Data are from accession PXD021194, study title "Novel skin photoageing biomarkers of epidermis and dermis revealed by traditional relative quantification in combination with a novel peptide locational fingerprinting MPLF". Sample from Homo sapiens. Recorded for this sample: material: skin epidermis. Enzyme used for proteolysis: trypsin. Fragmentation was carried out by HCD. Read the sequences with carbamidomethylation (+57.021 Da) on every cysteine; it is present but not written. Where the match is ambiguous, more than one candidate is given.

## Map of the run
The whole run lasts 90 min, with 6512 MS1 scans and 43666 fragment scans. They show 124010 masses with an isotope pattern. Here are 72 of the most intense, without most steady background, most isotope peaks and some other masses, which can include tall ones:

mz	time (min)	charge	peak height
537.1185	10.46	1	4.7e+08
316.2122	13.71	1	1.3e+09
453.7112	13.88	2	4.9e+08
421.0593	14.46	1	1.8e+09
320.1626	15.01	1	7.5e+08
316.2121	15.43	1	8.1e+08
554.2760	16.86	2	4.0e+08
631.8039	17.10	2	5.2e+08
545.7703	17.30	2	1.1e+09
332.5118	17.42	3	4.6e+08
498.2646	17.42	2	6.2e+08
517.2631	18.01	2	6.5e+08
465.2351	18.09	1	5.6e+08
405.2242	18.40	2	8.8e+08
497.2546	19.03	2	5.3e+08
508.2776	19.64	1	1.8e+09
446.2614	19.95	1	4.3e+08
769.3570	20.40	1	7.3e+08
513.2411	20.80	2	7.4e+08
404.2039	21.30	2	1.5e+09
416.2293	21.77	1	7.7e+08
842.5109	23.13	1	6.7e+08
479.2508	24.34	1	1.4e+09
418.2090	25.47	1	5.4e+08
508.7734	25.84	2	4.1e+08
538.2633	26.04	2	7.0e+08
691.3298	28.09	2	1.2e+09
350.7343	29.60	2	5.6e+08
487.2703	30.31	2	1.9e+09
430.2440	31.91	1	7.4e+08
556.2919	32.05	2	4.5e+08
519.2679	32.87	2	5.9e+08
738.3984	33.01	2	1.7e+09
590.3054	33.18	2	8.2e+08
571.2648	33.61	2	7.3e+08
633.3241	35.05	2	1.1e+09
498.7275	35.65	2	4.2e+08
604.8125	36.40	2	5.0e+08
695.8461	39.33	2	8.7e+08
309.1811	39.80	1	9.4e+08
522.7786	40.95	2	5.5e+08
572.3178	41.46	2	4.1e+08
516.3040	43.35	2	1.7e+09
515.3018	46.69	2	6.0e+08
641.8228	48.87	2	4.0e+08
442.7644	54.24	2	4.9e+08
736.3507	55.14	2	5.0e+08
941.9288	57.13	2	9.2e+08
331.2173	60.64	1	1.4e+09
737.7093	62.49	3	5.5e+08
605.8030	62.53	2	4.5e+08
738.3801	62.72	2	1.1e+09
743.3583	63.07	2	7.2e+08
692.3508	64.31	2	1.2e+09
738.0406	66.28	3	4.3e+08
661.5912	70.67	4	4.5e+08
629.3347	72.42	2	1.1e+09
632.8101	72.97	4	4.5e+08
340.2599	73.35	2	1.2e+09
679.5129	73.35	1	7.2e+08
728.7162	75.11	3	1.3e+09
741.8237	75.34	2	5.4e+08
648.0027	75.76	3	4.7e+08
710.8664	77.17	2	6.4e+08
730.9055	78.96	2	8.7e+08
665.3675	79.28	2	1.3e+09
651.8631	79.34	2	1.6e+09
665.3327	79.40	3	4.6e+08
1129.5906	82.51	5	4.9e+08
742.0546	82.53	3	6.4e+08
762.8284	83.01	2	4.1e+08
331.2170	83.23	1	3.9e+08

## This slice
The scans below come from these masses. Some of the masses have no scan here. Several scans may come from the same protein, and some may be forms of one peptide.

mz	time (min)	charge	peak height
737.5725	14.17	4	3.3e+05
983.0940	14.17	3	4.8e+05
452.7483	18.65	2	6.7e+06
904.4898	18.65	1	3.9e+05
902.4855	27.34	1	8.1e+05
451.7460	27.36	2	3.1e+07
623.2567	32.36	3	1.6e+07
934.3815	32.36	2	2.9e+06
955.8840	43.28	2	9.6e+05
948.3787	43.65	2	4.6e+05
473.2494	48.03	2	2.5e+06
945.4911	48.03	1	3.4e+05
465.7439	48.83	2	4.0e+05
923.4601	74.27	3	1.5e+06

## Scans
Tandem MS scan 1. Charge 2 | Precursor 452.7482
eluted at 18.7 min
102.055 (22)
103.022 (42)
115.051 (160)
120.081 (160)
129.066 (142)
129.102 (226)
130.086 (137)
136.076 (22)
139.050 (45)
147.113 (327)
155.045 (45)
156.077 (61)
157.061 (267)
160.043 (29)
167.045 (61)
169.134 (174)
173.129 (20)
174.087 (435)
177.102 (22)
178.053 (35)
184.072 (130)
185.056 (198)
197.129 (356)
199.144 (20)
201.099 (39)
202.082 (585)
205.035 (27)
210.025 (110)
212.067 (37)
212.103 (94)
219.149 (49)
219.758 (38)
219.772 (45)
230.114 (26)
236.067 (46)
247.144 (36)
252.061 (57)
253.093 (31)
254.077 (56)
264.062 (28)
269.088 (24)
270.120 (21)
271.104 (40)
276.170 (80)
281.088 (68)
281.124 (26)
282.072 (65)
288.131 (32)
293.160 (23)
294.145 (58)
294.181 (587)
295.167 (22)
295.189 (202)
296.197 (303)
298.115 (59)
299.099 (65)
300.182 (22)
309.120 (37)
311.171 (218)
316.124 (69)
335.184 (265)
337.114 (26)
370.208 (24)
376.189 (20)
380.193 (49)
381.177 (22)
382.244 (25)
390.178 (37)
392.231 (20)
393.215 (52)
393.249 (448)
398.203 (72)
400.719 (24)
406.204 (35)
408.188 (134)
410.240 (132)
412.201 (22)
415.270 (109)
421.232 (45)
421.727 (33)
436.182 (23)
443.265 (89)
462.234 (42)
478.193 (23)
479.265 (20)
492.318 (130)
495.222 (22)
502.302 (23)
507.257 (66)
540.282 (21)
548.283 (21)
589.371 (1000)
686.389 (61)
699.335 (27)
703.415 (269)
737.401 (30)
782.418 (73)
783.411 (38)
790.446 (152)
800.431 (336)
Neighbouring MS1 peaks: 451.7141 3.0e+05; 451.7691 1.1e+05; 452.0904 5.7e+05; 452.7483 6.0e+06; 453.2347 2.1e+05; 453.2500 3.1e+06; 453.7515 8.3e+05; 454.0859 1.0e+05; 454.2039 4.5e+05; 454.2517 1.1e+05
Fragment assignments:
Imm-F	120.081
y1-H2O+	129.102
y1-NH3+	130.086
y1+	147.113
internal PV-CO	169.134
a2+	174.087
b2-H2O+	184.072
b2-NH3+	185.056
internal PV	197.129
internal VV	199.144
b2+	202.082
internal NP	212.103
internal VF-CO	219.149
internal VF	247.144
y2-H2O+	276.170
a3+	288.131
y2+	294.181
y5++	295.189
internal PVV	296.197
b3-H2O+	298.115
b3-NH3+	299.099
internal NPV	311.171
b3+	316.124
y3+	393.249
internal SNPV	398.203
internal NPVV	410.240
internal PVVF	443.265
y4+	492.318
b5-NH3+	495.222
y5+	589.371
y6-NH3+	686.389
y6+	703.415
y7+	790.446
Likeliest peptide: NSNPVVFK (high)
Source protein: Filaggrin (FLG, P20930)

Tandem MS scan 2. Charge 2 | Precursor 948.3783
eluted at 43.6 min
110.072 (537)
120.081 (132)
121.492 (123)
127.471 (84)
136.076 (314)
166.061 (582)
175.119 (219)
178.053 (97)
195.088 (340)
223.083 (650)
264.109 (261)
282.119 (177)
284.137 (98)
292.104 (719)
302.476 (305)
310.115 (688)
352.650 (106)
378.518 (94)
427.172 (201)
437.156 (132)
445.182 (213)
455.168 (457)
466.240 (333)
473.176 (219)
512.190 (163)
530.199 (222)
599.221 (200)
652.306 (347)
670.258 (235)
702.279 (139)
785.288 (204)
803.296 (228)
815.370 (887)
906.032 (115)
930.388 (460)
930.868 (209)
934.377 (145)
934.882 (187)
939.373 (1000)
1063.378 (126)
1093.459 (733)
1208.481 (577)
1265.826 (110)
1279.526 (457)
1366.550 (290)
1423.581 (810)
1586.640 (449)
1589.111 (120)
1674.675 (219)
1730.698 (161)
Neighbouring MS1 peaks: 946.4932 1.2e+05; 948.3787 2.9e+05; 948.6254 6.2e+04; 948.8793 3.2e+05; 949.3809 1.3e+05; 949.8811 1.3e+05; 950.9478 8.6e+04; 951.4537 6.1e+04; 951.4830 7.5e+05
Fragment assignments:
Imm-H	110.072
Imm-F	120.081
Imm-Y	136.076
b1+	166.061
y1+	175.119
a2+	195.088
b2+	223.083
a3+	282.119
b3-H2O+	292.104
b3+	310.115
a4+	445.182
b4-H2O+	455.168
y4+	466.240
b4+	473.176
b5-H2O+	512.190
b5+	530.199
b6-H2O+	599.221
y6+	652.306
b7-H2O+	670.258
b8-H2O+	785.288
b8+	803.296
y7+	815.370
y8+	930.388
parent-H2O++	939.373
b10-H2O+	1063.378
y9+	1093.459
y10+	1208.481
y11+	1279.526
y12+	1366.550
y13+	1423.581
y14+	1586.640
y16+	1730.698
Likeliest peptide: [Formyl]-HGSYGSADYDYGESGFR (fairly high)
Source protein: Filaggrin (FLG, P20930)

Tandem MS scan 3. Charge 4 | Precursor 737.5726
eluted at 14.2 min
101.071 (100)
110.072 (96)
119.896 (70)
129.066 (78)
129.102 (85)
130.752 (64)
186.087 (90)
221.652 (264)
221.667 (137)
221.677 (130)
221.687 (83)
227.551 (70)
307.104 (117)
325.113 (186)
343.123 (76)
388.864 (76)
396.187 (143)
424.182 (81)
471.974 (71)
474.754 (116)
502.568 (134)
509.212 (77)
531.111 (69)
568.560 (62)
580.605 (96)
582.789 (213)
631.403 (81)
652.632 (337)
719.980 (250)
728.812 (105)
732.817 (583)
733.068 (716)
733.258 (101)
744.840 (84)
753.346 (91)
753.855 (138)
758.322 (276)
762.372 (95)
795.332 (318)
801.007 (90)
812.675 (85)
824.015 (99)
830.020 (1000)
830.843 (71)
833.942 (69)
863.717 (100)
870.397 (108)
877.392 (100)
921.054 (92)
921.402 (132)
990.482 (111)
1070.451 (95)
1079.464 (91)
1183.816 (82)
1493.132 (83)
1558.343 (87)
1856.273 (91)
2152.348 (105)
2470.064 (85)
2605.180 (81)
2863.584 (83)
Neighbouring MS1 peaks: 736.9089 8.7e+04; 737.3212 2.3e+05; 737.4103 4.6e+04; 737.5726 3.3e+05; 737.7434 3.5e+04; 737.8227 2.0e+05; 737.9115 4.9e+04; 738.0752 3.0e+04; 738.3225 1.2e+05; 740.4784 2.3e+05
Fragment assignments:
a1+	101.071
b2+	186.087
b4-NH3+	343.123
y10+++	388.864
y8++	474.754
y13+++	502.568
y15+++	580.605
y10++	582.789
y17+++	652.632
y19+++	719.980
parent-H2O++++	732.817
parent-NH3++++	733.068
y13-NH3++	744.840
y13++	753.346
y13++ iso1	753.855
y20+++	758.322
y21+++	801.007
y22+++	830.020
y15++	870.397
y25+++	921.054
y19-H2O++	1070.451
y19++	1079.464
y22-H2O+	2470.064
Likeliest peptide: QGSSVSQDSDSEAYPEDSERRSESASR isolated at M+1 (fairly high)
Source protein: Filaggrin (FLG, P20930)

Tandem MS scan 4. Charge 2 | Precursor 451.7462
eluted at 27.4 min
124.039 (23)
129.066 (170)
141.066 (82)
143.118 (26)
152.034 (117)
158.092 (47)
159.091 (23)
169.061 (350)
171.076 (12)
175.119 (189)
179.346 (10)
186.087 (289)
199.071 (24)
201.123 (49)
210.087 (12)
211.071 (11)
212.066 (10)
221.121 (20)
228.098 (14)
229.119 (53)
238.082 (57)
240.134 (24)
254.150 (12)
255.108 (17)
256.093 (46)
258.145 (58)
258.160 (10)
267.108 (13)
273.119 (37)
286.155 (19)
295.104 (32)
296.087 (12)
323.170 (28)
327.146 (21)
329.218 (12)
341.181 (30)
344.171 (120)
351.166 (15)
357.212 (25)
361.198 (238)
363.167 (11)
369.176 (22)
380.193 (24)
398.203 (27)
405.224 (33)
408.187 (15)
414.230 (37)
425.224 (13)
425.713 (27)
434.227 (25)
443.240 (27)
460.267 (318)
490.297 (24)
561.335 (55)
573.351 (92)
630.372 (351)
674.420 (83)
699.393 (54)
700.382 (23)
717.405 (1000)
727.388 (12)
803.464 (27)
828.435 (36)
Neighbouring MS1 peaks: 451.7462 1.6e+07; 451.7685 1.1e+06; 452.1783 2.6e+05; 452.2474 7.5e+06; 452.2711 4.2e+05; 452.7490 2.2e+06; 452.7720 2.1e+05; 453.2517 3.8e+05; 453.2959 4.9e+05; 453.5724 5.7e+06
Fragment assignments:
a2+	158.092
Imm-W	159.091
b2-NH3+	169.061
y1+	175.119
b2+	186.087
internal SGL-H2O	240.134
b3-H2O+	255.108
b3-NH3+	256.093
internal SGL	258.145
internal VW-CO	258.160
b3+	273.119
internal VW	286.155
y2-NH3+	344.171
internal SGLV	357.212
y2+	361.198
y7-H2O++	414.230
y3+	460.267
y4+	573.351
y5+	630.372
y6-H2O+	699.393
y6-NH3+	700.382
y6+	717.405
y7-NH3+	828.435
Likeliest peptide: GQSGLVWR (high)
Source protein: Filaggrin (FLG, P20930)

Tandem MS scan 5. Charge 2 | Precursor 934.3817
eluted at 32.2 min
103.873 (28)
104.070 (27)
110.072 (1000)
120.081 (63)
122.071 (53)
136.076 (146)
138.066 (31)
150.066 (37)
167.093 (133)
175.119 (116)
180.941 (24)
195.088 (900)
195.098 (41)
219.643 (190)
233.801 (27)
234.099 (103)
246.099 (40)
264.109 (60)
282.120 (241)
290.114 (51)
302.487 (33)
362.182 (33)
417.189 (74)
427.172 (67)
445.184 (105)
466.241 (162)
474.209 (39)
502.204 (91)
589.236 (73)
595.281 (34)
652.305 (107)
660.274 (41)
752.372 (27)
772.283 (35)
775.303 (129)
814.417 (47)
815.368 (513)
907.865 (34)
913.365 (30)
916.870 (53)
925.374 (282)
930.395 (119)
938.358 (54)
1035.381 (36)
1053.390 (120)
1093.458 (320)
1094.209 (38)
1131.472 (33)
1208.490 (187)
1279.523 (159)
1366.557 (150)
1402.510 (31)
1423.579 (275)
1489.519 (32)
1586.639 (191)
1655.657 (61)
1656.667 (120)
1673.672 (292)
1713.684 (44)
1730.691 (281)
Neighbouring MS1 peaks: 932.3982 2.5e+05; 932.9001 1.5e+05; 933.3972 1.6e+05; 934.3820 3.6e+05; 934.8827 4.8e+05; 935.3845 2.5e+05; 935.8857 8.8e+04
Compared with scan 2, this peptide measures about 27.99 Da lighter. Shared peaks include that scan's y8+, y9+, y10+, y11+, y12+, y13+, y14+ and y16+. Shifted by that mass: scan 2's b2+ to 195.088, b3+ to 282.120, b4+ to 445.184, b5+ to 502.204, b8+ to 775.303.
Fragment assignments:
Imm-H	110.072
Imm-F	120.081
Imm-Y	136.076
a2+	167.093
y1+	175.119
b2+	195.088
b3-H2O+	264.109
b3+	282.120
y3-NH3+	362.182
a4+	417.189
b4-H2O+	427.172
b4+	445.184
y4+	466.241
a5+	474.209
b5+	502.204
b6+	589.236
y5+	595.281
y6+	652.305
b7+	660.274
b8+	775.303
y7+	815.368
y8-NH3+	913.365
parent-H2O++	925.374
y8+	930.395
b9+	938.358
b10-H2O+	1035.381
b10+	1053.390
y9+	1093.458
y10+	1208.490
y11+	1279.523
y12+	1366.557
b13+	1402.510
y13+	1423.579
y14+	1586.639
y15-H2O+	1655.657
y15-H2O+ iso1	1656.667
y15+	1673.672
y16+	1730.691
Likeliest peptide: HGSYGSADYDYGESGFR (high)
Source protein: Filaggrin (FLG, P20930)

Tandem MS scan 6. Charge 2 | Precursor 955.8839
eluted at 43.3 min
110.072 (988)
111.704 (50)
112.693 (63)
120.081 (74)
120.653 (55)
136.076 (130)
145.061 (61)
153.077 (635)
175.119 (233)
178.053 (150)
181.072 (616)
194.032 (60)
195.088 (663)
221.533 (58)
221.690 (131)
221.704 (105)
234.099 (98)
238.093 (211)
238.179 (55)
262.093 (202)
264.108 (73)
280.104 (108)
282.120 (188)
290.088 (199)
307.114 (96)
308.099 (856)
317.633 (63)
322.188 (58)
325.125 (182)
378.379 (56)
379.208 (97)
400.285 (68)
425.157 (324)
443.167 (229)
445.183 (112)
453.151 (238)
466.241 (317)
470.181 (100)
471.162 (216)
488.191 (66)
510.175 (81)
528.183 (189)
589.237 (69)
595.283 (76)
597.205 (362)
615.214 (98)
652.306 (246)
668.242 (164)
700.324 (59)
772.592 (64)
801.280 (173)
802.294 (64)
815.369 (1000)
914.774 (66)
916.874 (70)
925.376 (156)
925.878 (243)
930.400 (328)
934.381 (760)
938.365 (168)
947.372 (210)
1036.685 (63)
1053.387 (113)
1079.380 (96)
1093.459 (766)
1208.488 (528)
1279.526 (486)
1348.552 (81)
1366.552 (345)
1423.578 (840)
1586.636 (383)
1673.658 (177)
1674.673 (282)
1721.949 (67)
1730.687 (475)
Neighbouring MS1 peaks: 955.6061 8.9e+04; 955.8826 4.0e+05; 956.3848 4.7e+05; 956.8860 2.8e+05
Compared with scan 5, this peptide measures about 43.00 Da heavier. Recurring here: scan 5's y9+, y10+, y11+, y12+, y13+, y14+, y15+ and y16+. Moved by the same mass: that scan's b2+ to 238.093, b3+ to 325.125, b4+ to 488.191.
Fragment assignments:
Imm-H	110.072
Imm-F	120.081
Imm-Y	136.076
internal GS	145.061
a1+	153.077
y1+	175.119
b1+	181.072
b2+	238.093
b3-H2O+	307.114
y2+	322.188
b3+	325.125
y3+	379.208
y4+	466.241
b4-H2O+	470.181
b4+	488.191
y5+	595.283
y6+	652.306
y7+	815.369
y8+	930.400
parent-NH3++	947.372
y9+	1093.459
y10+	1208.488
y11+	1279.526
y12-H2O+	1348.552
y12+	1366.552
y13+	1423.578
y14+	1586.636
y15+	1673.658
y15+ iso1	1674.673
y16+	1730.687
Likeliest peptide: [Carbamyl]-HGSYGSADYDYGESGFR (fairly high)
Source protein: Filaggrin (FLG, P20930)

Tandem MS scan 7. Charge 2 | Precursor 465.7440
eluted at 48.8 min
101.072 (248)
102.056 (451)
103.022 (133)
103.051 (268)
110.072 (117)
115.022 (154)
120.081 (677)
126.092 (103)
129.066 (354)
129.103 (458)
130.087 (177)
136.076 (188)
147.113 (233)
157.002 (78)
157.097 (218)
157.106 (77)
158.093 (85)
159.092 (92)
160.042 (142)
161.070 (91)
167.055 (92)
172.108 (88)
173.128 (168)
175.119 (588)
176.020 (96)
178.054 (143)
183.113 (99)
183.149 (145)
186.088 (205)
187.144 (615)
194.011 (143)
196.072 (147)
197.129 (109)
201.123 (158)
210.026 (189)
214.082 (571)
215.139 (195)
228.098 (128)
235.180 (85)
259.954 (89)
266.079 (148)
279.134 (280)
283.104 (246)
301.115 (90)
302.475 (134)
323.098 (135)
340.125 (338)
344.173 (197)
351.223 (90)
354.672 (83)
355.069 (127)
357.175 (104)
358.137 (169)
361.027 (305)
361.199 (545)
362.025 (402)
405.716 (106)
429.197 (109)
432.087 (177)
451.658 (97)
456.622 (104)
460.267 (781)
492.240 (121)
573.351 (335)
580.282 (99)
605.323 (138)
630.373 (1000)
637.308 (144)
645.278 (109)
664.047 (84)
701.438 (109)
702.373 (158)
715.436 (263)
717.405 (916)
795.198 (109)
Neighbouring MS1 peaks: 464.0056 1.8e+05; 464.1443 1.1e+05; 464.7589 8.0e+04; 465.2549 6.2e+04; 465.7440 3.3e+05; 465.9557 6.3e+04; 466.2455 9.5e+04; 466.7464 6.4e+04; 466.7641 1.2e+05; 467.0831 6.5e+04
Compared with scan 4, this peptide measures about 28.00 Da heavier. Shared peaks include that scan's y1+, y2+, y3+, y4+, y5+ and y6+. Shifted by that mass: scan 4's b2+ to 214.082, b3+ to 301.115.
Fragment assignments:
Imm-Q	101.072
y1-NH3+	158.093
Imm-W	159.092
y1+	175.119
a2+	186.088
b2-H2O+	196.072
b2+	214.082
b3-H2O+	283.104
b3+	301.115
b4-H2O+	340.125
y2-NH3+	344.173
b4+	358.137
y2+	361.199
y3+	460.267
y4+	573.351
y5+	630.373
y6+	717.405
Likeliest peptide: [Formyl]-GQSGLVWR (fairly high)
Source protein: Filaggrin (FLG, P20930)

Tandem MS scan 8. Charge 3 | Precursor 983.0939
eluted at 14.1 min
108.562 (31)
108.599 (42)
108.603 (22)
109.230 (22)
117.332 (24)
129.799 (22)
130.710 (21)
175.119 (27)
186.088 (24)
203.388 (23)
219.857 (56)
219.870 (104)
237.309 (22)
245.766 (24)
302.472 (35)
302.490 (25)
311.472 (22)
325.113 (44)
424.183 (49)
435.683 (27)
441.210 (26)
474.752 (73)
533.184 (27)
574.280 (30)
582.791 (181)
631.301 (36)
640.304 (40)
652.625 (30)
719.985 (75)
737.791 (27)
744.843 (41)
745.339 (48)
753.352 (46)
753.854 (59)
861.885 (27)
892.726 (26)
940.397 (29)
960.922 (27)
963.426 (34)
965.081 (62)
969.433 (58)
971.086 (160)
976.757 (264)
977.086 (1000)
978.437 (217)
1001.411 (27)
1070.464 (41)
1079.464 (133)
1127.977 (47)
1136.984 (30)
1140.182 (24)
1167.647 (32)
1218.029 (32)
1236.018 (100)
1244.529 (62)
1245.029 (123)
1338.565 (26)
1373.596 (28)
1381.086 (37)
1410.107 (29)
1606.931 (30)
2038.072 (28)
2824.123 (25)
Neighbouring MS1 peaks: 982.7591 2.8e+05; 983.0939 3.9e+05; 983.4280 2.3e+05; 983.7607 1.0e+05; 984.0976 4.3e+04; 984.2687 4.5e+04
Fragment assignments:
y1+	175.119
b2+	186.088
b5-H2O+	441.210
y8++	474.752
y10-NH3++	574.280
y10++	582.791
y11-H2O++	631.301
y11++	640.304
y13-NH3++	744.843
y13-NH3++ iso1	745.339
y13++	753.352
y13++ iso1	753.854
y15-NH3++	861.885
y17-H2O++	969.433
parent-H2O+++	976.757
parent-NH3+++	977.086
y17++	978.437
y19-H2O++	1070.464
y19++	1079.464
y20-H2O++	1127.977
y20++	1136.984
y22-NH3++	1236.018
y22++	1244.529
y22++ iso1	1245.029
y25++	1381.086
Likeliest peptide: QGSSVSQDSDSEAYPEDSERRSESASR isolated at M+1 (fairly high)
Source protein: Filaggrin (FLG, P20930)

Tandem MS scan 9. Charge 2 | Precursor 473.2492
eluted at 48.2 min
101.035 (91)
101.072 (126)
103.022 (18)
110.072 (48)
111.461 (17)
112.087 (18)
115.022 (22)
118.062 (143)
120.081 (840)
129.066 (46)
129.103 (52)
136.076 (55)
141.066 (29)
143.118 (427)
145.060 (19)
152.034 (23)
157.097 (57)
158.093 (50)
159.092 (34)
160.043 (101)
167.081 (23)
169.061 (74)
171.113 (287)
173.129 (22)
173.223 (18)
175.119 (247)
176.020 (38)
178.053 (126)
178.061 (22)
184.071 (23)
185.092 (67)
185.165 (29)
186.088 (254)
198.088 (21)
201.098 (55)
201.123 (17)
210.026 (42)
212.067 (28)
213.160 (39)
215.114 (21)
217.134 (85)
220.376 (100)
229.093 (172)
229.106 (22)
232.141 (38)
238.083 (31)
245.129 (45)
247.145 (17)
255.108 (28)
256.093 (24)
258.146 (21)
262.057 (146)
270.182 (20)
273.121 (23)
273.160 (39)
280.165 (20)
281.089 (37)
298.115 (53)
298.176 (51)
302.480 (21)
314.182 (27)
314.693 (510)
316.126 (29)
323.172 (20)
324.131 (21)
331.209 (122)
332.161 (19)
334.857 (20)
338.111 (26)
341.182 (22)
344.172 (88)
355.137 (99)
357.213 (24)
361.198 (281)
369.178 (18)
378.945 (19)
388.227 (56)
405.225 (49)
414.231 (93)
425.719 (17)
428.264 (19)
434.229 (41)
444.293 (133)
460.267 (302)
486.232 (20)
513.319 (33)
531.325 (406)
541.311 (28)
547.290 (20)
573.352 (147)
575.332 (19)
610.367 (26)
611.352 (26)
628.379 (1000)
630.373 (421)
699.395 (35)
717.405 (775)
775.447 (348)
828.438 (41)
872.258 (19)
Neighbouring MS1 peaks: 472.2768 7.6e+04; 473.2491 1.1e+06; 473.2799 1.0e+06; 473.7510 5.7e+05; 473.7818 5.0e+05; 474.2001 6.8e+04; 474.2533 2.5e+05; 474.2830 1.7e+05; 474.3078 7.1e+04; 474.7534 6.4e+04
Against scan 4, the neutral mass is about 43.01 Da heavier. Shared peaks include that scan's y1+, y2+, y3+, y4+, y5+ and y6+. Moved by the same mass: that scan's b2+ to 229.093, b3+ to 316.126.
Fragment assignments:
b1+	101.035
Imm-Q	101.072
Imm-R-NH3	112.087
y1-NH3+	158.093
Imm-W	159.092
y1+	175.119
a2+	201.098
b2-NH3+	212.067
b2+	229.093
internal QSG-H2O	255.108
internal SGL	258.146
internal GLV	270.182
internal QSG	273.121
b3-H2O+	298.115
b3+	316.126
y2-NH3+	344.172
b4-H2O+	355.137
internal SGLV	357.213
y2+	361.198
y7-H2O++	414.231
y3+	460.267
b5+	486.232
y4+	573.352
y5+	630.373
y6-H2O+	699.395
y6+	717.405
y7-NH3+	828.438
Likeliest peptide: [Carbamyl]-GQSGLVWR (fairly high)
Source protein: Filaggrin (FLG, P20930)

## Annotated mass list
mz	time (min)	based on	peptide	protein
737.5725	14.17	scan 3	QGSSVSQDSDSEAYPEDSERRSESASR isolated at M+1	FLG
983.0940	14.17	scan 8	QGSSVSQDSDSEAYPEDSERRSESASR isolated at M+1	FLG
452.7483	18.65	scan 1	NSNPVVFK	FLG
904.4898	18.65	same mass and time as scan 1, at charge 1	NSNPVVFK	FLG
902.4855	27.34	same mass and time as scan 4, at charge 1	GQSGLVWR	FLG
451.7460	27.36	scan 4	GQSGLVWR	FLG
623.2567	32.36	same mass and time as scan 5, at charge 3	HGSYGSADYDYGESGFR	FLG
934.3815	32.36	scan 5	HGSYGSADYDYGESGFR	FLG
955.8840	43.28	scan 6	[Carbamyl]-HGSYGSADYDYGESGFR	FLG
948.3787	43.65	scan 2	[Formyl]-HGSYGSADYDYGESGFR	FLG
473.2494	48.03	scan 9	[Carbamyl]-GQSGLVWR	FLG
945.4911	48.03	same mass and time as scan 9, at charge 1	[Carbamyl]-GQSGLVWR	FLG
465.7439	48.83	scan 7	[Formyl]-GQSGLVWR	FLG
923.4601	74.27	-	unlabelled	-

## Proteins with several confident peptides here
- Scans 1, 2, 3, 4, 5, 6, 7, 8 and 9: 4 peptides of Filaggrin (FLG, P20930). These scans cover residues 3859-3885, 3968-3992 and 4002-4009 of its 4061 residues.